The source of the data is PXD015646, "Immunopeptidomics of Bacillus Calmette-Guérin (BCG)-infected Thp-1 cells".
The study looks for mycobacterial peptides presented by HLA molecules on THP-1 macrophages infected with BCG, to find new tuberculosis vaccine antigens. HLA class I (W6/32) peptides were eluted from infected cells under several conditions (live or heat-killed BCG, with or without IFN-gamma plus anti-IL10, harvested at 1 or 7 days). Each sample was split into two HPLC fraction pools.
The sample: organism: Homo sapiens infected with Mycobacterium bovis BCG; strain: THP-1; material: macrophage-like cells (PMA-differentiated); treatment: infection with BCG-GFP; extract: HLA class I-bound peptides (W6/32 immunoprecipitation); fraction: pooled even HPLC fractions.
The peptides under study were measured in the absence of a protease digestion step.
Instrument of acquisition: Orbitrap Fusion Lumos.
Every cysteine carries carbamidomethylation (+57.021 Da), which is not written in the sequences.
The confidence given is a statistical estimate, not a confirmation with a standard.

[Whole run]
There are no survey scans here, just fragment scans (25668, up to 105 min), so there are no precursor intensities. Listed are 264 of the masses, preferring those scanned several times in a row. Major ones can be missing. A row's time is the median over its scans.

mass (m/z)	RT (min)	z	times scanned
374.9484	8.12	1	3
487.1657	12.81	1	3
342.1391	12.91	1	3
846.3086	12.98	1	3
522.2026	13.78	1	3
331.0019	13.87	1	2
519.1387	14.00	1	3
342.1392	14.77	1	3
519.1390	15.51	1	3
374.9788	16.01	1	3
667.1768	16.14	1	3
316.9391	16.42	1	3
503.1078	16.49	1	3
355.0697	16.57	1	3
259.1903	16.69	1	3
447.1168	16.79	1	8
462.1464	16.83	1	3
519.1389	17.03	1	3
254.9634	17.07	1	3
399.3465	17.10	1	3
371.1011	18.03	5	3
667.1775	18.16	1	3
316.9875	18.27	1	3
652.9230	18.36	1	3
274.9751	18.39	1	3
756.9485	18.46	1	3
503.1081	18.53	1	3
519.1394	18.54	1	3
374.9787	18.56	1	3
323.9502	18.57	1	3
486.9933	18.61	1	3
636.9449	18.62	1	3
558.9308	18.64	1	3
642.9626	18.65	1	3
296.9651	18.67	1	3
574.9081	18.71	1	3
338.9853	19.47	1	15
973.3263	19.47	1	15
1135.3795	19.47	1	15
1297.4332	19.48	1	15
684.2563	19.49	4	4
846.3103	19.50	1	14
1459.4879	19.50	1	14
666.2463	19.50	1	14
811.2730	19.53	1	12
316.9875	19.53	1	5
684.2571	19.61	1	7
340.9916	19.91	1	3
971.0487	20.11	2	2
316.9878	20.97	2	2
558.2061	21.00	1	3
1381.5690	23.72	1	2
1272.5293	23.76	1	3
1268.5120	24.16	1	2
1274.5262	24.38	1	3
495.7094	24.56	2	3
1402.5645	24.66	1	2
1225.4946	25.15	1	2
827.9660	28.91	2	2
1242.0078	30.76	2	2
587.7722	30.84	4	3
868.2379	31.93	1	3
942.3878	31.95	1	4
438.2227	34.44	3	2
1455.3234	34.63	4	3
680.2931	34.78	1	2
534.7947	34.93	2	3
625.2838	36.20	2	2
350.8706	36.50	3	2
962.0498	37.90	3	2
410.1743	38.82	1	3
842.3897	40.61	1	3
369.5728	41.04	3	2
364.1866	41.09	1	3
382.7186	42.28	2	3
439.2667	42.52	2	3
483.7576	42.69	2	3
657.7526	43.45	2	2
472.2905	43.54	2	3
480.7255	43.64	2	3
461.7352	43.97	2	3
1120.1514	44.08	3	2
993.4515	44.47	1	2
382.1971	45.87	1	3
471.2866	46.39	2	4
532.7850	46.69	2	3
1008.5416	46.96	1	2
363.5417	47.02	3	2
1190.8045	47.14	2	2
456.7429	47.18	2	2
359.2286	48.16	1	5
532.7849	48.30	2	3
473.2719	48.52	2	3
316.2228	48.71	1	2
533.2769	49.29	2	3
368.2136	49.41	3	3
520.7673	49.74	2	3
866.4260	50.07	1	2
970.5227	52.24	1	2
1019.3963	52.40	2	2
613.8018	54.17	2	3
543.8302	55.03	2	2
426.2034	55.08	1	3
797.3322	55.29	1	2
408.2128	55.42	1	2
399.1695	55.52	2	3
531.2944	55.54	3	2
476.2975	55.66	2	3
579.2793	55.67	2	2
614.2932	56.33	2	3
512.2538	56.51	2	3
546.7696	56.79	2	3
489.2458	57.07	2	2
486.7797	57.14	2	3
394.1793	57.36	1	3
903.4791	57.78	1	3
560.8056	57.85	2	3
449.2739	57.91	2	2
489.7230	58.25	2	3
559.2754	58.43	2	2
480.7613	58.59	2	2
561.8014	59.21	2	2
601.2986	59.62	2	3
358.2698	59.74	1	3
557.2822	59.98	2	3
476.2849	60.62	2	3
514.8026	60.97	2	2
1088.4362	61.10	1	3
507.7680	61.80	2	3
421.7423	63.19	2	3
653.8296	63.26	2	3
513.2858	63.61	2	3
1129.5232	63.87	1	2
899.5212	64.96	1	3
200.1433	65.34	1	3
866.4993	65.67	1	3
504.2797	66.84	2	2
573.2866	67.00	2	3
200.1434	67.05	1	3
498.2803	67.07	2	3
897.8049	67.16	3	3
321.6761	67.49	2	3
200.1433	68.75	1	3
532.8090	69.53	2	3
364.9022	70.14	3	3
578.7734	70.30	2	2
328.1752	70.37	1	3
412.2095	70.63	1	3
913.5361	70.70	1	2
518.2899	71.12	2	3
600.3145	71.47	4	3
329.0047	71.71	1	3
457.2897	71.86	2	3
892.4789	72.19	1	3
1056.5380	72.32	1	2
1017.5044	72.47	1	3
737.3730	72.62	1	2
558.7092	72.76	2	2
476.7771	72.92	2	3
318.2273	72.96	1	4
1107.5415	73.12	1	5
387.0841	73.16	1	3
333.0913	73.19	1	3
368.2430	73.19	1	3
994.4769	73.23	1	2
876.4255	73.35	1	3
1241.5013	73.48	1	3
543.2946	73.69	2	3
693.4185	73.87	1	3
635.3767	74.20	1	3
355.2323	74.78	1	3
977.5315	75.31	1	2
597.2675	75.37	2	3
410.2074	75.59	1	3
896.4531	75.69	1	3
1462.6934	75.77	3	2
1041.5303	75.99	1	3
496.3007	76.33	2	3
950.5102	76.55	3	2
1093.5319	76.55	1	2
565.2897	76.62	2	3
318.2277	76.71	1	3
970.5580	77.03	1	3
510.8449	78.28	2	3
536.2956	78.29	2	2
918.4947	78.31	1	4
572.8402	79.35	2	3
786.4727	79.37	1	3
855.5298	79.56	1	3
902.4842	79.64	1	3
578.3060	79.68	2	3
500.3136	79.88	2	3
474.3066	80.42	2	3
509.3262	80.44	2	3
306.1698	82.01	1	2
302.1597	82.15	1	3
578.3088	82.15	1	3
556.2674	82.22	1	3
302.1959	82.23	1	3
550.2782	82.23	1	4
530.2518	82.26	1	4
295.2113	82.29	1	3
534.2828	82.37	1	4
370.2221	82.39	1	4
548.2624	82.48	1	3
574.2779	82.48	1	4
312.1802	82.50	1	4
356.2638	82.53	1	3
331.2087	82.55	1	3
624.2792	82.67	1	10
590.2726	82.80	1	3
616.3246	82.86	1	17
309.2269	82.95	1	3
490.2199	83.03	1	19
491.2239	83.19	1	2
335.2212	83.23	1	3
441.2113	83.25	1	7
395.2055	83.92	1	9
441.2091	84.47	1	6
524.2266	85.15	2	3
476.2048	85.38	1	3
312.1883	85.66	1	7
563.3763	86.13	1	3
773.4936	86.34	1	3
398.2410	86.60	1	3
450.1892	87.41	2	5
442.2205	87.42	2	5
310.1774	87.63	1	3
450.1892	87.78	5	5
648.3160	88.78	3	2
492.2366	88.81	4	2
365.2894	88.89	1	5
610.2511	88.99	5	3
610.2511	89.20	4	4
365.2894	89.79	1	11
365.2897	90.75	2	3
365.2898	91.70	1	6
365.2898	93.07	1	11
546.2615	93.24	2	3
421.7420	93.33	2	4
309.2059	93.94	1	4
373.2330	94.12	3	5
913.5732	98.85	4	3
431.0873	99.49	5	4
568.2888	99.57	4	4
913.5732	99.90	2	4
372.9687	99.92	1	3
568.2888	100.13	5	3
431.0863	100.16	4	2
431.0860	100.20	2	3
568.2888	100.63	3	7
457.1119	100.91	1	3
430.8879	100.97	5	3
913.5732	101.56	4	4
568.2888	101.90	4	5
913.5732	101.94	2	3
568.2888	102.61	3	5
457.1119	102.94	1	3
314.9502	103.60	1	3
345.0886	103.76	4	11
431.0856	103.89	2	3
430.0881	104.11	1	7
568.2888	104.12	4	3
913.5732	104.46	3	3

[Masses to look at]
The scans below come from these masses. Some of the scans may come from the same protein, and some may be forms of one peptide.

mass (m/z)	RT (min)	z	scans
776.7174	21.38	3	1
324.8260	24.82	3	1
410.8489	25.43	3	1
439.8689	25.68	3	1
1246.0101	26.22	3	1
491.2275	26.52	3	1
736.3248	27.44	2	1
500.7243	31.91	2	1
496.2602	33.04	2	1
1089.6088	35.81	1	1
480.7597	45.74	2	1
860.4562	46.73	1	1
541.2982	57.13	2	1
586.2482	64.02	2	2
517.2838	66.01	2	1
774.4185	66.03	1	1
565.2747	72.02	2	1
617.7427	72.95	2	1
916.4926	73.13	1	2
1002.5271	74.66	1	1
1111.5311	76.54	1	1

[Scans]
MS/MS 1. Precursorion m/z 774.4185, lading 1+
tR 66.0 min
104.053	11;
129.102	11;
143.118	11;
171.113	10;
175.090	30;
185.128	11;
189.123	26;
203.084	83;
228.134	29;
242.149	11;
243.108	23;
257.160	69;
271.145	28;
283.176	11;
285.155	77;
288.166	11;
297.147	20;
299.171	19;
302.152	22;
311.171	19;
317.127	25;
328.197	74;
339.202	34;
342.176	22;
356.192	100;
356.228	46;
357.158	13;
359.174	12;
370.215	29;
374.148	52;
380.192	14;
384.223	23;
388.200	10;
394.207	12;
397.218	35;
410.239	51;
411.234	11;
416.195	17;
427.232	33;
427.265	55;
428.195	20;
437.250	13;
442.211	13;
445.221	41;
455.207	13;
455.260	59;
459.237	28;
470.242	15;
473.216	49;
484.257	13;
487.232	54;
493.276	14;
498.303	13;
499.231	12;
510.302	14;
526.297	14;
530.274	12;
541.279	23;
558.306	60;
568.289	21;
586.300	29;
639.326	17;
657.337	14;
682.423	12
Potential peptides:
  MAVGGGLAV - 99%
Protein: Interferon alpha-inducible protein 6 (IFI6, P09912, Homo sapiens)
Explained peaks:
104.053	11 [immonium M];
129.102	11 [?];
143.118	11 [?];
171.113	10 [y2-H2O];
175.090	30 [a2];
185.128	11 [?];
189.123	26 [y2];
203.084	83 [b2];
228.134	29 [?];
242.149	11 [?];
243.108	23 [?];
257.160	69 [?];
271.145	28 [?];
283.176	11 [?];
285.155	77 [?];
288.166	11 [?];
297.147	20 [?];
299.171	19 [?];
302.152	22 [b3];
311.171	19 [?];
317.127	25 [?];
328.197	74 [?];
339.202	34 [?];
342.176	22 [?];
356.192	100 [?];
356.228	46 [?];
357.158	13 [?];
359.174	12 [b4];
370.215	29 [?];
374.148	52 [?];
380.192	14 [?];
384.223	23 [?];
388.200	10 [a5];
394.207	12 [?];
397.218	35 [?];
410.239	51 [?];
411.234	11 [?];
416.195	17 [b5];
427.232	33 [?];
427.265	55 [?];
428.195	20 [?];
437.250	13 [?];
442.211	13 [?];
445.221	41 [a6];
455.207	13 [b6-H2O];
455.260	59 [?];
459.237	28 [?];
470.242	15 [?];
473.216	49 [b6];
484.257	13 [?];
487.232	54 [?];
493.276	14 [?];
498.303	13 [?];
499.231	12 [?];
510.302	14 [?];
526.297	14 [?];
530.274	12 [?];
541.279	23 [?];
558.306	60 [a7];
568.289	21 [b7-H2O];
586.300	29 [b7];
639.326	17 [b8-H2O];
657.337	14 [b8];
682.423	12 [?]

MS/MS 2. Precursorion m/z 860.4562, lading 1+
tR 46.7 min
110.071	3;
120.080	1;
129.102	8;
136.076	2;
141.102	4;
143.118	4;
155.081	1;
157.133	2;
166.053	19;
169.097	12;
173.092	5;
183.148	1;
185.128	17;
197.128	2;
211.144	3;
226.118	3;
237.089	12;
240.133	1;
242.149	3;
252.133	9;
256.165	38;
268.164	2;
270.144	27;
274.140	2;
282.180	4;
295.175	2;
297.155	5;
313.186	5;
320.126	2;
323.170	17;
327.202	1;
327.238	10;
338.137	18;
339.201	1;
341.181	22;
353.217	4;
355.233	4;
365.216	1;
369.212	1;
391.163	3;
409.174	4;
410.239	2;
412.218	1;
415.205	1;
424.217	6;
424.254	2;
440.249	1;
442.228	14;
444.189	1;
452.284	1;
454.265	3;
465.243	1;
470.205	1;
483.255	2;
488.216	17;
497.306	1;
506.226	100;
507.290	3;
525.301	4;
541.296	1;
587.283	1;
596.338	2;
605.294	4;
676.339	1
Potential peptides:
  IAAVPATAM(+15.99) - 99%
Protein: Fatty acid synthase (FASN, P49327, Homo sapiens)
Explained peaks:
110.071	3 [?];
120.080	1 [?];
129.102	8 [?];
136.076	2 [?];
141.102	4 [int(PA-CO)];
143.118	4 [?];
155.081	1 [?];
157.133	2 [a2];
166.053	19 [y1];
169.097	12 [int(PA)];
173.092	5 [y2-CH4SO];
183.148	1 [?];
185.128	17 [b2];
197.128	2 [int(VP)];
211.144	3 [?];
226.118	3 [?];
237.089	12 [y2];
240.133	1 [?];
242.149	3 [int(AAV)];
252.133	9 [int(PAT-H2O)];
256.165	38 [b3];
268.164	2 [int(AVP)];
270.144	27 [int(PAT)];
274.140	2 [y3-CH4SO];
282.180	4 [?];
295.175	2 [?];
297.155	5 [?];
313.186	5 [?];
320.126	2 [y3-H2O];
323.170	17 [?];
327.202	1 [?];
327.238	10 [a4];
338.137	18 [y3];
339.201	1 [int(AAVP)];
341.181	22 [int(PATA)];
353.217	4 [?];
355.233	4 [b4];
365.216	1 [?];
369.212	1 [int(VPAT)];
391.163	3 [y4-H2O];
409.174	4 [y4];
410.239	2 [?];
412.218	1 [?];
415.205	1 [?];
424.217	6 [?];
424.254	2 [?];
440.249	1 [?];
442.228	14 [y5-CH4SO];
444.189	1 [?];
452.284	1 [b5];
454.265	3 [?];
465.243	1 [?];
470.205	1 [?];
483.255	2 [?];
488.216	17 [y5-H2O];
497.306	1 [?];
506.226	100 [y5];
507.290	3 [?];
525.301	4 [?];
541.296	1 [y6-CH4SO];
587.283	1 [y6-H2O];
596.338	2 [?];
605.294	4 [y6];
676.339	1 [?]

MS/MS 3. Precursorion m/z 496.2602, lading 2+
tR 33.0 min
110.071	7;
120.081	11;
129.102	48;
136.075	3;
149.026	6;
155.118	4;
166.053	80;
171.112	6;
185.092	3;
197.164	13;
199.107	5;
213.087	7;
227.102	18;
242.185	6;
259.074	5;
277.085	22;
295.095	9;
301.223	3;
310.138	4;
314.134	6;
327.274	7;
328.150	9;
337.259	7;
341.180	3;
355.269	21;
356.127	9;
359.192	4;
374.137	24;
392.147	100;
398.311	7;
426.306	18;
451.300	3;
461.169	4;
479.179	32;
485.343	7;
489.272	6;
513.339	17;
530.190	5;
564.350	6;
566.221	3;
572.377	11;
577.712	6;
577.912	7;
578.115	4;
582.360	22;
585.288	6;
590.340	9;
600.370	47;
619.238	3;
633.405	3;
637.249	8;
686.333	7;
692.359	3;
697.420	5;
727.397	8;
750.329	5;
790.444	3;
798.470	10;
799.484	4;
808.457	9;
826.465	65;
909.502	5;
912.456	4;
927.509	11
Potential peptides:
  KIIASSPEM(+15.99) - 99%
Protein: Pyrroline-5-carboxylate reductase 2 (PYCR2, Q96C36, Homo sapiens)
Explained peaks:
110.071	7 [?];
120.081	11 [?];
129.102	48 [?];
136.075	3 [?];
149.026	6 [?];
155.118	4 [?];
166.053	80 [y1];
171.112	6 [?];
185.092	3 [int(SP)];
197.164	13 [?];
199.107	5 [int(PE-CO)];
213.087	7 [?];
227.102	18 [int(PE)];
242.185	6 [b2];
259.074	5 [?];
277.085	22 [y2-H2O];
295.095	9 [y2];
301.223	3 [?];
310.138	4 [?];
314.134	6 [int(SPE)];
327.274	7 [a3];
328.150	9 [y3-CH4SO];
337.259	7 [b3-H2O];
341.180	3 [?];
355.269	21 [b3];
356.127	9 [?];
359.192	4 [int(IASS)];
374.137	24 [y3-H2O];
392.147	100 [y3];
398.311	7 [a4];
426.306	18 [b4];
451.300	3 [?];
461.169	4 [y4-H2O];
479.179	32 [y4];
485.343	7 [a5];
489.272	6 [?];
513.339	17 [b5];
530.190	5 [?];
564.350	6 [?];
566.221	3 [?];
572.377	11 [a6];
577.712	6 [?];
577.912	7 [?];
578.115	4 [?];
582.360	22 [b6-H2O];
585.288	6 [?];
590.340	9 [?];
600.370	47 [b6];
619.238	3 [y6-H2O];
633.405	3 [?];
637.249	8 [y6];
686.333	7 [y7-CH4SO];
692.359	3 [?];
697.420	5 [b7];
727.397	8 [?];
750.329	5 [y7];
790.444	3 [?];
798.470	10 [a8];
799.484	4 [?];
808.457	9 [b8-H2O];
826.465	65 [b8];
909.502	5 [?];
912.456	4 [?];
927.509	11 [?]

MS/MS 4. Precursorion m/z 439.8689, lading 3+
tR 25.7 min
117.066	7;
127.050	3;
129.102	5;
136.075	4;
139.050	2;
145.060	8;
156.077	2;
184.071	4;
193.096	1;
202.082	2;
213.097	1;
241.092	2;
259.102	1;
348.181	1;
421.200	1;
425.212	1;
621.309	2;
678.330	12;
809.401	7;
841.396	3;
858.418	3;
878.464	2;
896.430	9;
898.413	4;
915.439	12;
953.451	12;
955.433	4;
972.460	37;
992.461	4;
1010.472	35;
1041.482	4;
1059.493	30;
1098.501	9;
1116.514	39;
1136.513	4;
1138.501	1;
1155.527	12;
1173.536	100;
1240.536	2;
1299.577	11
Potential peptides:
  GSGGSGGYGGRSRY - 99%
Protein: Heterogeneous nuclear ribonucleoproteins A2/B1 (HNRNPA2B1, P22626, Homo sapiens)
Explained peaks:
117.066	7 [a2];
127.050	3 [b2-H2O];
129.102	5 [?];
136.075	4 [immonium Y];
139.050	2 [?];
145.060	8 [b2];
156.077	2 [?];
184.071	4 [b3-H2O];
193.096	1 [?];
202.082	2 [b3];
213.097	1 [?];
241.092	2 [b4-H2O];
259.102	1 [b4];
348.181	1 [y6++];
421.200	1 [y7-NH3++];
425.212	1 [y3];
621.309	2 [y5-NH3];
678.330	12 [y6-NH3];
809.401	7 [?];
841.396	3 [y7-NH3];
858.418	3 [y7];
878.464	2 [?];
896.430	9 [?];
898.413	4 [y8-NH3];
915.439	12 [y8];
953.451	12 [?];
955.433	4 [y9-NH3];
972.460	37 [y9];
992.461	4 [?];
1010.472	35 [?];
1041.482	4 [y10-H2O];
1059.493	30 [y10];
1098.501	9 [y11-H2O];
1116.514	39 [y11];
1136.513	4 [b13];
1138.501	1 [?];
1155.527	12 [y12-H2O];
1173.536	100 [y12];
1240.536	2 [?];
1299.577	11 [?]

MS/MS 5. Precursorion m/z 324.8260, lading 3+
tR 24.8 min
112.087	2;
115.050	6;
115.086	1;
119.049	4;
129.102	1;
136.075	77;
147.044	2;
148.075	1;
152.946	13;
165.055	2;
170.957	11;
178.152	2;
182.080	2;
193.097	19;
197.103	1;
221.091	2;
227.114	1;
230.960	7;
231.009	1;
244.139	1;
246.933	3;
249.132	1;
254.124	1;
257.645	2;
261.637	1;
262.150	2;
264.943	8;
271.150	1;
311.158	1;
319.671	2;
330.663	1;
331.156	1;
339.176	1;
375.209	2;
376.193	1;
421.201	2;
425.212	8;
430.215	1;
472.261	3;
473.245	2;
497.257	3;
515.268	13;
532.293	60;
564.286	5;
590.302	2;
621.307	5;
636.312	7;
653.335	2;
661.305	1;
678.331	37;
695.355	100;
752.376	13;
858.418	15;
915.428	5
Potential peptides:
  GGYGGRSRY - 99%
Protein: Heterogeneous nuclear ribonucleoproteins A2/B1 (HNRNPA2B1, P22626, Homo sapiens)
Explained peaks:
112.087	2 [immonium R-NH3];
115.050	6 [b2];
115.086	1 [?];
119.049	4 [?];
129.102	1 [?];
136.075	77 [immonium Y];
147.044	2 [?];
148.075	1 [?];
152.946	13 [?];
165.055	2 [?];
170.957	11 [?];
178.152	2 [?];
182.080	2 [y1];
193.097	19 [int(GY-CO)];
197.103	1 [?];
221.091	2 [int(GY)];
227.114	1 [?];
230.960	7 [?];
231.009	1 [?];
244.139	1 [int(RS)];
246.933	3 [?];
249.132	1 [?];
254.124	1 [?];
257.645	2 [?];
261.637	1 [?];
262.150	2 [?];
264.943	8 [?];
271.150	1 [int(GGR)];
311.158	1 [y5-NH3++];
319.671	2 [y5++];
330.663	1 [?];
331.156	1 [?];
339.176	1 [y6-H2O++];
375.209	2 [?];
376.193	1 [?];
421.201	2 [y7-NH3++];
425.212	8 [y3];
430.215	1 [?];
472.261	3 [?];
473.245	2 [?];
497.257	3 [?];
515.268	13 [?];
532.293	60 [?];
564.286	5 [y4-NH3];
590.302	2 [?];
621.307	5 [y5-NH3];
636.312	7 [?];
653.335	2 [?];
661.305	1 [?];
678.331	37 [y6-NH3];
695.355	100 [y6];
752.376	13 [?];
858.418	15 [y7];
915.428	5 [?]

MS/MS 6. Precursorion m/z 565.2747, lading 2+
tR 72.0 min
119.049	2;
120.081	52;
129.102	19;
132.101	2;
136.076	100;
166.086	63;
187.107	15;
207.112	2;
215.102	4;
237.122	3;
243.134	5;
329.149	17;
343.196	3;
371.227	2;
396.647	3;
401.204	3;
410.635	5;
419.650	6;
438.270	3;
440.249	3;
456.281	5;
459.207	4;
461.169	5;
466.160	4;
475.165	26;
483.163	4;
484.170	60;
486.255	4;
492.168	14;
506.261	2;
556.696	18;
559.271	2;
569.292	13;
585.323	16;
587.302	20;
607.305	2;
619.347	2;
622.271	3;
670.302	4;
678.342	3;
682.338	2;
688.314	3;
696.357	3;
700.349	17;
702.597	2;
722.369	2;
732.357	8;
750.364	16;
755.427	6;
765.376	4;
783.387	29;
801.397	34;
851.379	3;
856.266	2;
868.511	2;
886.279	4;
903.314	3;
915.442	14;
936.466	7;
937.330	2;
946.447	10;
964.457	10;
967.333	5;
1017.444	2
Potential peptides:
  DVKLEDTYF - 99%
Protein: Hydroxymethylglutaryl-CoA synthase, cytoplasmic (HMGCS1, Q01581, Homo sapiens)
Explained peaks:
119.049	2 [?];
120.081	52 [immonium F];
129.102	19 [?];
132.101	2 [?];
136.076	100 [immonium Y];
166.086	63 [y1];
187.107	15 [a2];
207.112	2 [?];
215.102	4 [b2];
237.122	3 [?];
243.134	5 [int(LE)];
329.149	17 [y2];
343.196	3 [b3];
371.227	2 [int(KLE)];
396.647	3 [?];
401.204	3 [b7++];
410.635	5 [?];
419.650	6 [?];
438.270	3 [b4-H2O];
440.249	3 [?];
456.281	5 [b4];
459.207	4 [int(LEDT)];
461.169	5 [?];
466.160	4 [?];
475.165	26 [?];
483.163	4 [?];
484.170	60 [?];
486.255	4 [int(KLED)];
492.168	14 [?];
506.261	2 [?];
556.696	18 [?];
559.271	2 [?];
569.292	13 [?];
585.323	16 [b5];
587.302	20 [?];
607.305	2 [?];
619.347	2 [?];
622.271	3 [?];
670.302	4 [?];
678.342	3 [?];
682.338	2 [b6-H2O];
688.314	3 [?];
696.357	3 [?];
700.349	17 [b6];
702.597	2 [?];
722.369	2 [?];
732.357	8 [?];
750.364	16 [?];
755.427	6 [?];
765.376	4 [?];
783.387	29 [b7-H2O];
801.397	34 [b7];
851.379	3 [?];
856.266	2 [?];
868.511	2 [?];
886.279	4 [?];
903.314	3 [?];
915.442	14 [y7];
936.466	7 [a8];
937.330	2 [?];
946.447	10 [b8-H2O];
964.457	10 [b8];
967.333	5 [?];
1017.444	2 [?]

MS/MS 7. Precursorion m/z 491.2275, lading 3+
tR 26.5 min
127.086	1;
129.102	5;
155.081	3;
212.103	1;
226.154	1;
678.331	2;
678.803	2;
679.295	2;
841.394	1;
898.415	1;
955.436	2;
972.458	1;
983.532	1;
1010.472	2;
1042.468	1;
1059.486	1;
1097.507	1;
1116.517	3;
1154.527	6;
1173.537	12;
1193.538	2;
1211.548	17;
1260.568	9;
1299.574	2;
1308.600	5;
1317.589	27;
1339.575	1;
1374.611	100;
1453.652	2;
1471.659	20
Relative to scan 4, the neutral mass is about 154.08 Da heavier. Shared peaks include that scan's y9, y10, y11 and y12.
Potential peptides:
  PGGSGGSGGYGGRSRY - 90%
Protein: Heterogeneous nuclear ribonucleoproteins A2/B1 (HNRNPA2B1, P22626, Homo sapiens)
Explained peaks:
127.086	1 [a2];
129.102	5 [?];
155.081	3 [b2];
212.103	1 [b3];
226.154	1 [?];
678.331	2 [y6-NH3];
678.803	2 [y15-H2O++];
679.295	2 [y15-NH3++];
841.394	1 [y7-NH3];
898.415	1 [y8-NH3];
955.436	2 [y9-NH3];
972.458	1 [y9];
983.532	1 [?];
1010.472	2 [?];
1042.468	1 [y10-NH3];
1059.486	1 [y10];
1097.507	1 [?];
1116.517	3 [y11];
1154.527	6 [?];
1173.537	12 [y12];
1193.538	2 [?];
1211.548	17 [?];
1260.568	9 [y13];
1299.574	2 [y14-H2O];
1308.600	5 [?];
1317.589	27 [y14];
1339.575	1 [?];
1374.611	100 [y15];
1453.652	2 [?];
1471.659	20 [parent]

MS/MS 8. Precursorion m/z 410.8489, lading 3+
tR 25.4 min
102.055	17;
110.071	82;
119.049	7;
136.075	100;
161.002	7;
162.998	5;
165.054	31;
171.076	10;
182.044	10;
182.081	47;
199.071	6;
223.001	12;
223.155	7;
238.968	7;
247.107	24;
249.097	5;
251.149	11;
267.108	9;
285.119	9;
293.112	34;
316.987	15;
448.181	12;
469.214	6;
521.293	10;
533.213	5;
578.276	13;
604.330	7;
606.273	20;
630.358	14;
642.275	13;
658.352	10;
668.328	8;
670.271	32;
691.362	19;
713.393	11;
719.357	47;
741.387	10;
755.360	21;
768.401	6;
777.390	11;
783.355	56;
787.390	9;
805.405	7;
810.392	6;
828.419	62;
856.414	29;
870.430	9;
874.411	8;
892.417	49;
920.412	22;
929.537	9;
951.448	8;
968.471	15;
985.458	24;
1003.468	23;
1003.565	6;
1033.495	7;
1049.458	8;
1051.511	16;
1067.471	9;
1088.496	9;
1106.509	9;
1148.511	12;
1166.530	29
Potential peptides:
  DM(+15.99)NRHLHEY - 99%
Protein: Non-homologous end joining factor IFFO1 (IFFO1, Q0D2I5, Homo sapiens) (or a close relative)
Explained peaks:
102.055	17 [immonium E];
110.071	82 [immonium H];
119.049	7 [?];
136.075	100 [immonium Y];
161.002	7 [?];
162.998	5 [?];
165.054	31 [?];
171.076	10 [?];
182.044	10 [?];
182.081	47 [y1];
199.071	6 [b2-CH4SO];
223.001	12 [?];
223.155	7 [?];
238.968	7 [?];
247.107	24 [?];
249.097	5 [?];
251.149	11 [?];
267.108	9 [b4++];
285.119	9 [?];
293.112	34 [y2-H2O];
316.987	15 [?];
448.181	12 [y3];
469.214	6 [b4-CH4SO];
521.293	10 [int(NRHL)];
533.213	5 [b4];
578.276	13 [?];
604.330	7 [?];
606.273	20 [b5-CH4SO];
630.358	14 [?];
642.275	13 [a5];
658.352	10 [?];
668.328	8 [?];
670.271	32 [b5];
691.362	19 [?];
713.393	11 [?];
719.357	47 [b6-CH4SO];
741.387	10 [?];
755.360	21 [a6];
768.401	6 [?];
777.390	11 [?];
783.355	56 [b6];
787.390	9 [?];
805.405	7 [?];
810.392	6 [?];
828.419	62 [?];
856.414	29 [b7-CH4SO];
870.430	9 [?];
874.411	8 [?];
892.417	49 [a7];
920.412	22 [b7];
929.537	9 [?];
951.448	8 [y7-NH3];
968.471	15 [y7];
985.458	24 [b8-CH4SO];
1003.468	23 [?];
1003.565	6 [?];
1033.495	7 [?];
1049.458	8 [b8];
1051.511	16 [y8-CH4SO];
1067.471	9 [?];
1088.496	9 [?];
1106.509	9 [?];
1148.511	12 [?];
1166.530	29 [?]

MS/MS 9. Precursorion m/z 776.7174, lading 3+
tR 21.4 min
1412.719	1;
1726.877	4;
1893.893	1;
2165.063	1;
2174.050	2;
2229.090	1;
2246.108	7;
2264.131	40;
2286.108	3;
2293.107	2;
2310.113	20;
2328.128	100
Potential peptides:
  GPGKM(+15.99)DKGEHRQERRDRPY - 60%
Protein: RNA-binding protein EWS (EWSR1, Q01844, Homo sapiens), if the peptide is right
Explained peaks:
1412.719	1 [y10];
1726.877	4 [y13];
1893.893	1 [b16];
2165.063	1 [?];
2174.050	2 [y17];
2229.090	1 [?];
2246.108	7 [?];
2264.131	40 [?];
2286.108	3 [?];
2293.107	2 [?];
2310.113	20 [?];
2328.128	100 [parent]

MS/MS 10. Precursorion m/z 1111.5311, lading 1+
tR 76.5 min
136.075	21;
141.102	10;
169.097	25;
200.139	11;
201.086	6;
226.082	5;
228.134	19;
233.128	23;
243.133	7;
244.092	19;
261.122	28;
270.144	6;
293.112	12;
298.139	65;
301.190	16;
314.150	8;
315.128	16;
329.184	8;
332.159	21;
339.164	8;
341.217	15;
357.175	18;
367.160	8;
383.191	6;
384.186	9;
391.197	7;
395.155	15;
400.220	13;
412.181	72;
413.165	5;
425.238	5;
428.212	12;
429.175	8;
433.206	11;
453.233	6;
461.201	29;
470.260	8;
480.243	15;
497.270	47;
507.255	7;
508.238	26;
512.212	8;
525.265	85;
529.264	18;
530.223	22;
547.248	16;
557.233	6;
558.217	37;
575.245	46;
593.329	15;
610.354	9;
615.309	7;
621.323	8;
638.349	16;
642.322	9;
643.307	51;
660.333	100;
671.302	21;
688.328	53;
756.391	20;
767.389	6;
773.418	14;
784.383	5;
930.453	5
Potential peptides:
  YPAENLIEY - 99%
Protein: PHD finger protein 10 (PHF10, Q8WUB8, Homo sapiens)
Explained peaks:
136.075	21 [immonium Y];
141.102	10 [?];
169.097	25 [?];
200.139	11 [?];
201.086	6 [?];
226.082	5 [?];
228.134	19 [?];
233.128	23 [a2];
243.133	7 [?];
244.092	19 [?];
261.122	28 [b2];
270.144	6 [?];
293.112	12 [y2-H2O];
298.139	65 [int(PAE)];
301.190	16 [?];
314.150	8 [?];
315.128	16 [int(AEN)];
329.184	8 [?];
332.159	21 [b3];
339.164	8 [int(ENL-H2O)];
341.217	15 [int(NLI)];
357.175	18 [int(ENL)];
367.160	8 [?];
383.191	6 [?];
384.186	9 [?];
391.197	7 [?];
395.155	15 [?];
400.220	13 [?];
412.181	72 [int(PAEN)];
413.165	5 [?];
425.238	5 [?];
428.212	12 [int(AENL)];
429.175	8 [?];
433.206	11 [a4];
453.233	6 [?];
461.201	29 [b4];
470.260	8 [int(ENLI)];
480.243	15 [?];
497.270	47 [?];
507.255	7 [?];
508.238	26 [?];
512.212	8 [?];
525.265	85 [int(PAENL)];
529.264	18 [?];
530.223	22 [?];
547.248	16 [a5];
557.233	6 [b5-H2O];
558.217	37 [b5-NH3];
575.245	46 [b5];
593.329	15 [?];
610.354	9 [?];
615.309	7 [?];
621.323	8 [?];
638.349	16 [int(PAENLI)];
642.322	9 [?];
643.307	51 [?];
660.333	100 [a6];
671.302	21 [b6-NH3];
688.328	53 [b6];
756.391	20 [?];
767.389	6 [?];
773.418	14 [?];
784.383	5 [b7-NH3];
930.453	5 [b8]

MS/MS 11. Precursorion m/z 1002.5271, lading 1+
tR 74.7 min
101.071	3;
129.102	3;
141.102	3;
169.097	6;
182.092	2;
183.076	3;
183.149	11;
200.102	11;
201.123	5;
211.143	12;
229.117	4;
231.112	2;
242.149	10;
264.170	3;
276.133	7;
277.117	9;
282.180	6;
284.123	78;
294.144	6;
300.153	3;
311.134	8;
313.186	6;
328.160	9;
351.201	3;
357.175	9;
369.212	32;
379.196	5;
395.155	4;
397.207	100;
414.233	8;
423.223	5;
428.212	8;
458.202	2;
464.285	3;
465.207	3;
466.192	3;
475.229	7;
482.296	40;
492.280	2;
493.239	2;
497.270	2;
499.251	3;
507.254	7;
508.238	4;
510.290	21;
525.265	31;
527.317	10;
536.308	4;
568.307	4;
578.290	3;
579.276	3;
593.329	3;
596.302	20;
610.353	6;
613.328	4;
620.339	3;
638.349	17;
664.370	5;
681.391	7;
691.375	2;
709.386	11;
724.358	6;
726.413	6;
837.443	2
Potential peptides:
  LPADIQAQF - 99%
Protein: Sorting nexin-8 (SNX8, Q9Y5X2, Homo sapiens)
Explained peaks:
101.071	3 [immonium Q];
129.102	3 [?];
141.102	3 [?];
169.097	6 [?];
182.092	2 [?];
183.076	3 [?];
183.149	11 [a2];
200.102	11 [?];
201.123	5 [?];
211.143	12 [b2];
229.117	4 [?];
231.112	2 [?];
242.149	10 [?];
264.170	3 [?];
276.133	7 [y2-H2O];
277.117	9 [?];
282.180	6 [b3];
284.123	78 [int(PAD)];
294.144	6 [y2];
300.153	3 [int(ADI)];
311.134	8 [?];
313.186	6 [int(IQA)];
328.160	9 [int(QAQ)];
351.201	3 [?];
357.175	9 [int(DIQ)];
369.212	32 [a4];
379.196	5 [b4-H2O];
395.155	4 [?];
397.207	100 [b4];
414.233	8 [?];
423.223	5 [?];
428.212	8 [int(ADIQ)];
458.202	2 [?];
464.285	3 [?];
465.207	3 [?];
466.192	3 [?];
475.229	7 [y4-H2O];
482.296	40 [a5];
492.280	2 [b5-H2O];
493.239	2 [y4];
497.270	2 [?];
499.251	3 [?];
507.254	7 [?];
508.238	4 [?];
510.290	21 [b5];
525.265	31 [int(PADIQ)];
527.317	10 [?];
536.308	4 [?];
568.307	4 [?];
578.290	3 [?];
579.276	3 [?];
593.329	3 [?];
596.302	20 [int(PADIQA)];
610.353	6 [a6];
613.328	4 [?];
620.339	3 [b6-H2O];
638.349	17 [b6];
664.370	5 [?];
681.391	7 [a7];
691.375	2 [b7-H2O];
709.386	11 [b7];
724.358	6 [?];
726.413	6 [?];
837.443	2 [b8]

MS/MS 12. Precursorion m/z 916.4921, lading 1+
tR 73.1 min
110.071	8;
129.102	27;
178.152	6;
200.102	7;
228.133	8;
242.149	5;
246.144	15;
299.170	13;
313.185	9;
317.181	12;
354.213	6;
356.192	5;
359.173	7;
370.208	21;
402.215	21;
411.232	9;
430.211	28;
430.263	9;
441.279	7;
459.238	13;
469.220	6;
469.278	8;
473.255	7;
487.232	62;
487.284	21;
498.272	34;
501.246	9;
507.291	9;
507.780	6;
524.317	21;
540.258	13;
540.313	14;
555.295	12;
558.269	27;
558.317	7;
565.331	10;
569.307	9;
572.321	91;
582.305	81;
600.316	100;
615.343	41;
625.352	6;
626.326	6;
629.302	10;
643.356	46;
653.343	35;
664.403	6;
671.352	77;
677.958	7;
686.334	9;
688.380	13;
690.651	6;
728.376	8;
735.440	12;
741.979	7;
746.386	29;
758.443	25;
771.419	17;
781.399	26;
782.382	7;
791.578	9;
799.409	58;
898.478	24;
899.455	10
Potential peptides:
  GLMGAGIAQV - 99%
Protein: Trifunctional enzyme subunit alpha, mitochondrial (HADHA, P40939, Homo sapiens) (or a close relative)
Explained peaks:
110.071	8 [?];
129.102	27 [?];
178.152	6 [?];
200.102	7 [int(AQ)];
228.133	8 [y2-H2O];
242.149	5 [int(AGI)];
246.144	15 [y2];
299.170	13 [y3-H2O];
313.185	9 [int(IAQ)];
317.181	12 [y3];
354.213	6 [?];
356.192	5 [?];
359.173	7 [b4];
370.208	21 [int(GIAQ)];
402.215	21 [a5];
411.232	9 [?];
430.211	28 [b5];
430.263	9 [y4];
441.279	7 [?];
459.238	13 [a6];
469.220	6 [b6-H2O];
469.278	8 [?];
473.255	7 [?];
487.232	62 [b6];
487.284	21 [y5];
498.272	34 [?];
501.246	9 [?];
507.291	9 [?];
507.780	6 [?];
524.317	21 [?];
540.258	13 [?];
540.313	14 [?];
555.295	12 [?];
558.269	27 [?];
558.317	7 [y6];
565.331	10 [?];
569.307	9 [?];
572.321	91 [a7];
582.305	81 [b7-H2O];
600.316	100 [b7];
615.343	41 [y7];
625.352	6 [?];
626.326	6 [?];
629.302	10 [?];
643.356	46 [a8];
653.343	35 [b8-H2O];
664.403	6 [?];
671.352	77 [b8];
677.958	7 [?];
686.334	9 [?];
688.380	13 [?];
690.651	6 [?];
728.376	8 [?];
735.440	12 [?];
741.979	7 [?];
746.386	29 [y8];
758.443	25 [?];
771.419	17 [a9];
781.399	26 [b9-H2O];
782.382	7 [b9-NH3];
791.578	9 [?];
799.409	58 [b9];
898.478	24 [parent-H2O];
899.455	10 [parent-NH3]

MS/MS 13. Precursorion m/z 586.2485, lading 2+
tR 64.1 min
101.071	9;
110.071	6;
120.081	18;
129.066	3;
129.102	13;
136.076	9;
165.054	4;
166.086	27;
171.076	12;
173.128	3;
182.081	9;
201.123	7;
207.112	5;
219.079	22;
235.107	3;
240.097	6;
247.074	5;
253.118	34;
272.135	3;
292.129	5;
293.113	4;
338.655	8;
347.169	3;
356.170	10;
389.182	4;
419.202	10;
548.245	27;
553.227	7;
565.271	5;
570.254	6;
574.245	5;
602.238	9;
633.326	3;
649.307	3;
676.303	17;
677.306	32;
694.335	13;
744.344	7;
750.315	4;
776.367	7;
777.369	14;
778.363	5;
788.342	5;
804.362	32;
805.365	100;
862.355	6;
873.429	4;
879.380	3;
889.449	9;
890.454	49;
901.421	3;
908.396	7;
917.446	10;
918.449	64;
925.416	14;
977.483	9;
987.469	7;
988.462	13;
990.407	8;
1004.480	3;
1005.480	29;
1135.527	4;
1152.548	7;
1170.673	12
Potential peptides:
  DMFAHPYQY - 99%
Protein: Exosome complex component 10 (EXOSC10, Q01780, Homo sapiens)
Explained peaks:
101.071	9 [immonium Q];
110.071	6 [immonium H];
120.081	18 [immonium F];
129.066	3 [?];
129.102	13 [?];
136.076	9 [immonium Y];
165.054	4 [?];
166.086	27 [?];
171.076	12 [?];
173.128	3 [?];
182.081	9 [y1];
201.123	7 [?];
207.112	5 [?];
219.079	22 [a2];
235.107	3 [?];
240.097	6 [?];
247.074	5 [b2];
253.118	34 [?];
272.135	3 [?];
292.129	5 [y2-H2O];
293.113	4 [y2-NH3];
338.655	8 [?];
347.169	3 [?];
356.170	10 [?];
389.182	4 [?];
419.202	10 [?];
548.245	27 [?];
553.227	7 [y4-NH3];
565.271	5 [?];
570.254	6 [y4];
574.245	5 [a5];
602.238	9 [b5];
633.326	3 [?];
649.307	3 [?];
676.303	17 [?];
677.306	32 [?];
694.335	13 [?];
744.344	7 [?];
750.315	4 [?];
776.367	7 [?];
777.369	14 [?];
778.363	5 [?];
788.342	5 [?];
804.362	32 [?];
805.365	100 [?];
862.355	6 [b7];
873.429	4 [?];
879.380	3 [?];
889.449	9 [?];
890.454	49 [?];
901.421	3 [?];
908.396	7 [y7-NH3];
917.446	10 [?];
918.449	64 [?];
925.416	14 [y7];
977.483	9 [?];
987.469	7 [?];
988.462	13 [?];
990.407	8 [b8];
1004.480	3 [?];
1005.480	29 [?];
1135.527	4 [?];
1152.548	7 [?];
1170.673	12 [?]

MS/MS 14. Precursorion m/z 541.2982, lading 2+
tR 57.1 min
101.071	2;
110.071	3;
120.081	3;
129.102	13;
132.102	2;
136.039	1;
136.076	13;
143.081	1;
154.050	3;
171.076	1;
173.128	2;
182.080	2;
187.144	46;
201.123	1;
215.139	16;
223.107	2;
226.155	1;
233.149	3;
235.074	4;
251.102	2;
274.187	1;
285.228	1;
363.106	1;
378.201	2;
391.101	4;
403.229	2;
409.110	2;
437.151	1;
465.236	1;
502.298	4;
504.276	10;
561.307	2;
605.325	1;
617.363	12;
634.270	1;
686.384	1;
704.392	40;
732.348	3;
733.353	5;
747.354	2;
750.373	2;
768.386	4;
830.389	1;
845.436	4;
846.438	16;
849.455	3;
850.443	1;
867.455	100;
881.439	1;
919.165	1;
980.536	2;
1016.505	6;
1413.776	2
Potential peptides:
  TLYSLTERV - 99%
Protein: Toll-like receptor 2 (TLR2, O60603, Homo sapiens)
Explained peaks:
101.071	2 [?];
110.071	3 [?];
120.081	3 [?];
129.102	13 [?];
132.102	2 [?];
136.039	1 [?];
136.076	13 [immonium Y];
143.081	1 [?];
154.050	3 [?];
171.076	1 [?];
173.128	2 [int(SL-CO)];
182.080	2 [?];
187.144	46 [a2];
201.123	1 [int(SL)];
215.139	16 [b2];
223.107	2 [int(YS-CO)];
226.155	1 [?];
233.149	3 [?];
235.074	4 [?];
251.102	2 [int(YS)];
274.187	1 [y2];
285.228	1 [?];
363.106	1 [?];
378.201	2 [b3];
391.101	4 [?];
403.229	2 [y3];
409.110	2 [?];
437.151	1 [?];
465.236	1 [b4];
502.298	4 [?];
504.276	10 [y4];
561.307	2 [?];
605.325	1 [?];
617.363	12 [y5];
634.270	1 [?];
686.384	1 [y6-H2O];
704.392	40 [y6];
732.348	3 [?];
733.353	5 [?];
747.354	2 [?];
750.373	2 [?];
768.386	4 [?];
830.389	1 [?];
845.436	4 [?];
846.438	16 [?];
849.455	3 [?];
850.443	1 [?];
867.455	100 [y7];
881.439	1 [?];
919.165	1 [?];
980.536	2 [y8];
1016.505	6 [?];
1413.776	2 [?]

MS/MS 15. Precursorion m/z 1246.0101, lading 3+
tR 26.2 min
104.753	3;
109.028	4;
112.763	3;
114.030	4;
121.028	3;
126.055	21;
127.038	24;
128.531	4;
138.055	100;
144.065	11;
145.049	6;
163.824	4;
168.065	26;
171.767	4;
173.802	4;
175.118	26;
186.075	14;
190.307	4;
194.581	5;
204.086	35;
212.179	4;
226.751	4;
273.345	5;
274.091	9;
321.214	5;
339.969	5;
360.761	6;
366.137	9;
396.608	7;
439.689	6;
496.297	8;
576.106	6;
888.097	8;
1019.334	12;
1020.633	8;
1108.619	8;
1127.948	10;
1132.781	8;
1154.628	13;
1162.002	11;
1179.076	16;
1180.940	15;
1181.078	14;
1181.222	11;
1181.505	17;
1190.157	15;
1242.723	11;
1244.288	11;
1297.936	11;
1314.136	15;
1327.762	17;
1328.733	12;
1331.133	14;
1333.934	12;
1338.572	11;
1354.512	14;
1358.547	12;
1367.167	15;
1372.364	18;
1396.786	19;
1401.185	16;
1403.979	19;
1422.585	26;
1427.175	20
Potential peptides: unassigned

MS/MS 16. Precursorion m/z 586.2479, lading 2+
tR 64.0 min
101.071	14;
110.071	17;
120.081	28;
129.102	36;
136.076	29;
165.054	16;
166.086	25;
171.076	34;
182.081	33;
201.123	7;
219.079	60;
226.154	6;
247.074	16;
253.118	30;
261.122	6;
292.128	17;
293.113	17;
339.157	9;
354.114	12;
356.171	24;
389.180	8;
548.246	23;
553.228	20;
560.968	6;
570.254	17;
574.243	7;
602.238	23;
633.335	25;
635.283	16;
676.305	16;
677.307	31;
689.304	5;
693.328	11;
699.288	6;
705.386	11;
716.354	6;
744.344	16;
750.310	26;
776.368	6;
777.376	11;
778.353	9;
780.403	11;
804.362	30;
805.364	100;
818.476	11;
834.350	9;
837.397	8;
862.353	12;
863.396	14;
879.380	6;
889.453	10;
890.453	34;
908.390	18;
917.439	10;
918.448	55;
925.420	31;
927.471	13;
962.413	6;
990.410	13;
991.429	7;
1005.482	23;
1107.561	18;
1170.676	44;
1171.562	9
Same precursor as scan 13 and at about the same time. Shared peaks include scan 13's b2, b5, b7, b8, y1, y4 and y7.
Potential peptides:
  DMFAHPYQY - 99%
Protein: Exosome complex component 10 (EXOSC10, Q01780, Homo sapiens)
Explained peaks:
101.071	14 [immonium Q];
110.071	17 [immonium H];
120.081	28 [immonium F];
129.102	36 [?];
136.076	29 [immonium Y];
165.054	16 [?];
166.086	25 [?];
171.076	34 [?];
182.081	33 [y1];
201.123	7 [?];
219.079	60 [a2];
226.154	6 [?];
247.074	16 [b2];
253.118	30 [?];
261.122	6 [?];
292.128	17 [y2-H2O];
293.113	17 [y2-NH3];
339.157	9 [?];
354.114	12 [?];
356.171	24 [int(FAH)];
389.180	8 [int(PYQ)];
548.246	23 [?];
553.228	20 [y4-NH3];
560.968	6 [?];
570.254	17 [y4];
574.243	7 [a5];
602.238	23 [b5];
633.335	25 [?];
635.283	16 [?];
676.305	16 [?];
677.307	31 [?];
689.304	5 [?];
693.328	11 [?];
699.288	6 [b6];
705.386	11 [?];
716.354	6 [?];
744.344	16 [?];
750.310	26 [?];
776.368	6 [?];
777.376	11 [?];
778.353	9 [y6];
780.403	11 [?];
804.362	30 [?];
805.364	100 [?];
818.476	11 [?];
834.350	9 [?];
837.397	8 [?];
862.353	12 [b7];
863.396	14 [?];
879.380	6 [?];
889.453	10 [?];
890.453	34 [?];
908.390	18 [y7-NH3];
917.439	10 [?];
918.448	55 [?];
925.420	31 [y7];
927.471	13 [?];
962.413	6 [a8];
990.410	13 [b8];
991.429	7 [?];
1005.482	23 [?];
1107.561	18 [?];
1170.676	44 [?];
1171.562	9 [?]

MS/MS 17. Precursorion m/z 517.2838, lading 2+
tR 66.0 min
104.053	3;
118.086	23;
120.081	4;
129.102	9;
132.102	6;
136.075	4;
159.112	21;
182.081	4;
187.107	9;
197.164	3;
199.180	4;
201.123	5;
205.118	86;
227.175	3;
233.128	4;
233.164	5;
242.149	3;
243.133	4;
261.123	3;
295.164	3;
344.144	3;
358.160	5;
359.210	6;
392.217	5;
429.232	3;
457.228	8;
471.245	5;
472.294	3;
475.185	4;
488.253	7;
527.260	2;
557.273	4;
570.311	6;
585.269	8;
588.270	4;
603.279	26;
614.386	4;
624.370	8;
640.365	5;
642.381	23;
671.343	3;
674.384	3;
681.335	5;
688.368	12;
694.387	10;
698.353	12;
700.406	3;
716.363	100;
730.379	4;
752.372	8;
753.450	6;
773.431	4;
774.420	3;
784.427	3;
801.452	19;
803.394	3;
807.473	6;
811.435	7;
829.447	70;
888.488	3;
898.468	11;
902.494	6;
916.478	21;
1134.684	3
Potential peptides:
  KMVEDLISV - 99%
Protein: HEAT repeat-containing protein 1 (HEATR1, Q9H583, Homo sapiens)
Explained peaks:
104.053	3 [immonium M];
118.086	23 [y1];
120.081	4 [?];
129.102	9 [?];
132.102	6 [?];
136.075	4 [?];
159.112	21 [?];
182.081	4 [?];
187.107	9 [y2-H2O];
197.164	3 [?];
199.180	4 [int(LI-CO)];
201.123	5 [int(IS)];
205.118	86 [y2];
227.175	3 [int(LI)];
233.128	4 [?];
233.164	5 [?];
242.149	3 [?];
243.133	4 [?];
261.123	3 [?];
295.164	3 [?];
344.144	3 [int(VED)];
358.160	5 [int(EDL)];
359.210	6 [b3];
392.217	5 [?];
429.232	3 [int(DLIS)];
457.228	8 [int(VEDL)];
471.245	5 [int(EDLI)];
472.294	3 [?];
475.185	4 [int(MVED)];
488.253	7 [b4];
527.260	2 [?];
557.273	4 [?];
570.311	6 [?];
585.269	8 [b5-H2O];
588.270	4 [?];
603.279	26 [b5];
614.386	4 [?];
624.370	8 [?];
640.365	5 [?];
642.381	23 [?];
671.343	3 [?];
674.384	3 [?];
681.335	5 [?];
688.368	12 [a6];
694.387	10 [?];
698.353	12 [b6-H2O];
700.406	3 [?];
716.363	100 [b6];
730.379	4 [?];
752.372	8 [?];
753.450	6 [?];
773.431	4 [?];
774.420	3 [y7];
784.427	3 [?];
801.452	19 [a7];
803.394	3 [?];
807.473	6 [?];
811.435	7 [b7-H2O];
829.447	70 [b7];
888.488	3 [a8];
898.468	11 [b8-H2O];
902.494	6 [?];
916.478	21 [b8];
1134.684	3 [?]

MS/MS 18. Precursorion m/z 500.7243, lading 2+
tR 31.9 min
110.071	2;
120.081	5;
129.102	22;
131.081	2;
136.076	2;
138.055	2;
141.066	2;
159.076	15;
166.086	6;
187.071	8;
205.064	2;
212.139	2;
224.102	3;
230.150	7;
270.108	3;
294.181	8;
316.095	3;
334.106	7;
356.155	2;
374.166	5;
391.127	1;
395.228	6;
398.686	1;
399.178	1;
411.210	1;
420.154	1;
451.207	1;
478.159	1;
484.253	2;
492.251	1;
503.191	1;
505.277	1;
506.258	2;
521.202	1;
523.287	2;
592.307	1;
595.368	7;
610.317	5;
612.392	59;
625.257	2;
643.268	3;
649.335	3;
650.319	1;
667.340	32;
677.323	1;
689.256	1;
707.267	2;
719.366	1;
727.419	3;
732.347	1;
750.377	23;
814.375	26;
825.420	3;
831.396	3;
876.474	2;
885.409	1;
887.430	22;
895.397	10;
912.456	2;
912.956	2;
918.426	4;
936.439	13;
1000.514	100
Potential peptides:
  DAM(+15.99)GSQTKF - 99%
Protein: RuvB-like 2 (RUVBL2, Q9Y230, Homo sapiens)
Explained peaks:
110.071	2 [?];
120.081	5 [immonium F];
129.102	22 [?];
131.081	2 [?];
136.076	2 [?];
138.055	2 [?];
141.066	2 [?];
159.076	15 [a2];
166.086	6 [y1];
187.071	8 [b2];
205.064	2 [?];
212.139	2 [?];
224.102	3 [?];
230.150	7 [?];
270.108	3 [b3-CH4SO];
294.181	8 [y2];
316.095	3 [b3-H2O];
334.106	7 [b3];
356.155	2 [?];
374.166	5 [int(GSQT)];
391.127	1 [b4];
395.228	6 [y3];
398.686	1 [y7-H2O++];
399.178	1 [y7-NH3++];
411.210	1 [?];
420.154	1 [int(M(+15.99)GSQ)];
451.207	1 [?];
478.159	1 [b5];
484.253	2 [?];
492.251	1 [?];
503.191	1 [?];
505.277	1 [y4-H2O];
506.258	2 [y4-NH3];
521.202	1 [?];
523.287	2 [y4];
592.307	1 [y5-H2O];
595.368	7 [?];
610.317	5 [y5];
612.392	59 [?];
625.257	2 [?];
643.268	3 [b7-CH4SO];
649.335	3 [y6-H2O];
650.319	1 [y6-NH3];
667.340	32 [y6];
677.323	1 [?];
689.256	1 [b7-H2O];
707.267	2 [b7];
719.366	1 [?];
727.419	3 [?];
732.347	1 [?];
750.377	23 [y7-CH4SO];
814.375	26 [y7];
825.420	3 [?];
831.396	3 [?];
876.474	2 [?];
885.409	1 [y8];
887.430	22 [?];
895.397	10 [?];
912.456	2 [?];
912.956	2 [?];
918.426	4 [?];
936.439	13 [?];
1000.514	100 [?]

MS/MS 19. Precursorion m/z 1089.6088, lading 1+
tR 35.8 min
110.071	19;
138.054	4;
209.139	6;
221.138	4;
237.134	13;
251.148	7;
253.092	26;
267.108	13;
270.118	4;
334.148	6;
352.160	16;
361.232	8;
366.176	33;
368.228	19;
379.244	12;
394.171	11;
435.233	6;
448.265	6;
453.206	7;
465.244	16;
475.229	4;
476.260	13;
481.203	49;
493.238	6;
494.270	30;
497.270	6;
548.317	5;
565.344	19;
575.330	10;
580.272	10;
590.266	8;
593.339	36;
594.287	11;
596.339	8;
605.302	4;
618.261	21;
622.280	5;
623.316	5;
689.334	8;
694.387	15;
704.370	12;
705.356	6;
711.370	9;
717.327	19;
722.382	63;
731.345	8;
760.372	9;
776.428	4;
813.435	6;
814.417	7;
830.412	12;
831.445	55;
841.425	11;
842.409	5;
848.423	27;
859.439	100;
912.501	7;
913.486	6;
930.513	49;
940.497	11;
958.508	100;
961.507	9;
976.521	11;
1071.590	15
Potential peptides:
  KLHDVEHVL - 99%
Protein: Prefoldin subunit 5 (PFDN5, Q99471, Homo sapiens)
Explained peaks:
110.071	19 [immonium H];
138.054	4 [?];
209.139	6 [int(HV-CO)];
221.138	4 [?];
237.134	13 [int(HV)];
251.148	7 [int(LH)];
253.092	26 [int(HD)];
267.108	13 [int(EH)];
270.118	4 [?];
334.148	6 [?];
352.160	16 [int(HDV)];
361.232	8 [?];
366.176	33 [int(LHD)];
368.228	19 [y3];
379.244	12 [b3];
394.171	11 [?];
435.233	6 [?];
448.265	6 [?];
453.206	7 [?];
465.244	16 [int(LHDV)];
475.229	4 [?];
476.260	13 [b4-H2O];
481.203	49 [int(HDVE)];
493.238	6 [?];
494.270	30 [b4];
497.270	6 [y4];
548.317	5 [?];
565.344	19 [a5];
575.330	10 [b5-H2O];
580.272	10 [?];
590.266	8 [?];
593.339	36 [b5];
594.287	11 [?];
596.339	8 [y5];
605.302	4 [?];
618.261	21 [?];
622.280	5 [?];
623.316	5 [?];
689.334	8 [?];
694.387	15 [a6];
704.370	12 [b6-H2O];
705.356	6 [b6-NH3];
711.370	9 [y6];
717.327	19 [?];
722.382	63 [b6];
731.345	8 [?];
760.372	9 [?];
776.428	4 [?];
813.435	6 [?];
814.417	7 [?];
830.412	12 [y7-H2O];
831.445	55 [a7];
841.425	11 [b7-H2O];
842.409	5 [b7-NH3];
848.423	27 [y7];
859.439	100 [b7];
912.501	7 [?];
913.486	6 [?];
930.513	49 [a8];
940.497	11 [b8-H2O];
958.508	100 [b8];
961.507	9 [y8];
976.521	11 [?];
1071.590	15 [parent-H2O]

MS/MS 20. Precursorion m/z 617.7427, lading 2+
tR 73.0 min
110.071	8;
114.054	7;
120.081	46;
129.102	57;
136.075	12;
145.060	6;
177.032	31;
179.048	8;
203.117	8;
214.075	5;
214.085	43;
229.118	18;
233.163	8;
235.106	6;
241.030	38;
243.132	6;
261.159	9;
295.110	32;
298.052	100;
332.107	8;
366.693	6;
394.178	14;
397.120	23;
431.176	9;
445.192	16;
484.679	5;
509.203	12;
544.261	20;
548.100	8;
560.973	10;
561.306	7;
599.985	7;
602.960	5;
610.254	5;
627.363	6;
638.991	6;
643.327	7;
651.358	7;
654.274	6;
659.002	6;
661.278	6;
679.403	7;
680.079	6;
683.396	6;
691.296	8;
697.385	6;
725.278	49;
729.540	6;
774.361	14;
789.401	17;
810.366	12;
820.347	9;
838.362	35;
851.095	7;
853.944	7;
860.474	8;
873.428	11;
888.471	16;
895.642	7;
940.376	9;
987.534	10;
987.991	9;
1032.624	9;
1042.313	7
Potential peptides: none found

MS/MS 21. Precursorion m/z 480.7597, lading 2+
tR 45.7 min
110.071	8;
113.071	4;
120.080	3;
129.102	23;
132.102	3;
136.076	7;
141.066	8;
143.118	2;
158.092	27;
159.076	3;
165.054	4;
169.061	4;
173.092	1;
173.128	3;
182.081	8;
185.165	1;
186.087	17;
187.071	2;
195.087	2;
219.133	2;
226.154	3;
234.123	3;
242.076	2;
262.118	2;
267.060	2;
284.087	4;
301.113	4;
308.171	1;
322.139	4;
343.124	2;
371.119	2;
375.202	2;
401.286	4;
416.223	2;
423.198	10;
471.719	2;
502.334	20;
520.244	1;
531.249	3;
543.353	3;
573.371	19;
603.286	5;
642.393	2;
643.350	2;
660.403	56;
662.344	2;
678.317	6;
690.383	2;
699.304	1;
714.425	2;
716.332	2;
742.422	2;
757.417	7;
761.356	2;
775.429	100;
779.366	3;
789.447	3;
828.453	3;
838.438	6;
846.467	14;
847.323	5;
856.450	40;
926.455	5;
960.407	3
Potential peptides:
  NADSATRLL - 99%
Protein: Stomatin (STOM, P27105, Homo sapiens)
Explained peaks:
110.071	8 [?];
113.071	4 [?];
120.080	3 [?];
129.102	23 [?];
132.102	3 [y1];
136.076	7 [?];
141.066	8 [int(SA-H2O)];
143.118	2 [?];
158.092	27 [a2];
159.076	3 [int(SA)];
165.054	4 [?];
169.061	4 [b2-NH3];
173.092	1 [int(AT)];
173.128	3 [?];
182.081	8 [?];
185.165	1 [?];
186.087	17 [b2];
187.071	2 [int(AD)];
195.087	2 [?];
219.133	2 [?];
226.154	3 [?];
234.123	3 [?];
242.076	2 [?];
262.118	2 [?];
267.060	2 [?];
284.087	4 [b3-NH3];
301.113	4 [b3];
308.171	1 [?];
322.139	4 [?];
343.124	2 [?];
371.119	2 [b4-NH3];
375.202	2 [?];
401.286	4 [y3];
416.223	2 [int(SATR)];
423.198	10 [?];
471.719	2 [?];
502.334	20 [y4];
520.244	1 [?];
531.249	3 [?];
543.353	3 [?];
573.371	19 [y5];
603.286	5 [?];
642.393	2 [y6-H2O];
643.350	2 [?];
660.403	56 [y6];
662.344	2 [?];
678.317	6 [?];
690.383	2 [?];
699.304	1 [b7-NH3];
714.425	2 [?];
716.332	2 [b7];
742.422	2 [?];
757.417	7 [y7-H2O];
761.356	2 [?];
775.429	100 [y7];
779.366	3 [?];
789.447	3 [?];
828.453	3 [y8-H2O];
838.438	6 [?];
846.467	14 [y8];
847.323	5 [?];
856.450	40 [?];
926.455	5 [?];
960.407	3 [?]

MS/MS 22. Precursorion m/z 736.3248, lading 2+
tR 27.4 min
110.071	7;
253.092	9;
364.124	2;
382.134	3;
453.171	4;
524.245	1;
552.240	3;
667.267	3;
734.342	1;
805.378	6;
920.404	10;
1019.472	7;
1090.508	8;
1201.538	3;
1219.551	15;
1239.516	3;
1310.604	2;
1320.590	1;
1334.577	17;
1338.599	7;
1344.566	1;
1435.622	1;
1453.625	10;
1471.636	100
Potential peptides:
  HDEAVDRGEAEPF - 99%
Protein: Transporter (A5685_11075, A0A1A2RU94, Mycobacterium colombiense)
Explained peaks:
110.071	7 [immonium H];
253.092	9 [b2];
364.124	2 [b3-H2O];
382.134	3 [b3];
453.171	4 [b4];
524.245	1 [a5];
552.240	3 [b5];
667.267	3 [b6];
734.342	1 [?];
805.378	6 [y7];
920.404	10 [y8];
1019.472	7 [y9];
1090.508	8 [y10];
1201.538	3 [y11-H2O];
1219.551	15 [y11];
1239.516	3 [?];
1310.604	2 [?];
1320.590	1 [?];
1334.577	17 [y12];
1338.599	7 [?];
1344.566	1 [?];
1435.622	1 [?];
1453.625	10 [?];
1471.636	100 [parent]

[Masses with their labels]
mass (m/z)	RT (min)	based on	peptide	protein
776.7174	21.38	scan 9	GPGKM(+15.99)DKGEHRQERRDRPY (uncertain)	EWSR1, if the peptide is right
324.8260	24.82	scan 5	GGYGGRSRY	HNRNPA2B1
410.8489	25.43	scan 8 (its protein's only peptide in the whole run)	DM(+15.99)NRHLHEY	IFFO1 (or a close relative) (rests on one peptide)
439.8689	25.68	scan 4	GSGGSGGYGGRSRY	HNRNPA2B1
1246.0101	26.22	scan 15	not assigned	-
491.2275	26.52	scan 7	PGGSGGSGGYGGRSRY	HNRNPA2B1
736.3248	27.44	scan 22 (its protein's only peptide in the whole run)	HDEAVDRGEAEPF	Transporter (A0A1A2RU94) (rests on one peptide)
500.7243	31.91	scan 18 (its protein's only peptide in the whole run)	DAM(+15.99)GSQTKF	RUVBL2 (rests on one peptide)
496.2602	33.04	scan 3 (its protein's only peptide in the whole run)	KIIASSPEM(+15.99)	PYCR2 (rests on one peptide)
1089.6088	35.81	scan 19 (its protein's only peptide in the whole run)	KLHDVEHVL	PFDN5 (rests on one peptide)
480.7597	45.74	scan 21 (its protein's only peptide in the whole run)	NADSATRLL	STOM (rests on one peptide)
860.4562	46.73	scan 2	IAAVPATAM(+15.99)	FASN
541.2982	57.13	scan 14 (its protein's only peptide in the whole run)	TLYSLTERV	TLR2 (rests on one peptide)
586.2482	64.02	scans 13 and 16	DMFAHPYQY	EXOSC10
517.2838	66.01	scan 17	KMVEDLISV	HEATR1
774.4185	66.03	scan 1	MAVGGGLAV	IFI6
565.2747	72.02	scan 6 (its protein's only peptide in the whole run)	DVKLEDTYF	HMGCS1 (rests on one peptide)
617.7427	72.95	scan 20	not assigned	-
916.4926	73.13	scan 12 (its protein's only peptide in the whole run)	GLMGAGIAQV	HADHA (or a close relative) (rests on one peptide)
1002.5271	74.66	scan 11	LPADIQAQF	SNX8
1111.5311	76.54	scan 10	YPAENLIEY	PHF10

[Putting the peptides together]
- Scans 4, 5 and 7: 3 peptides of Heterogeneous nuclear ribonucleoproteins A2/B1 (HNRNPA2B1, P22626, Homo sapiens). These scans cover residues 338-353 of its 353 residues.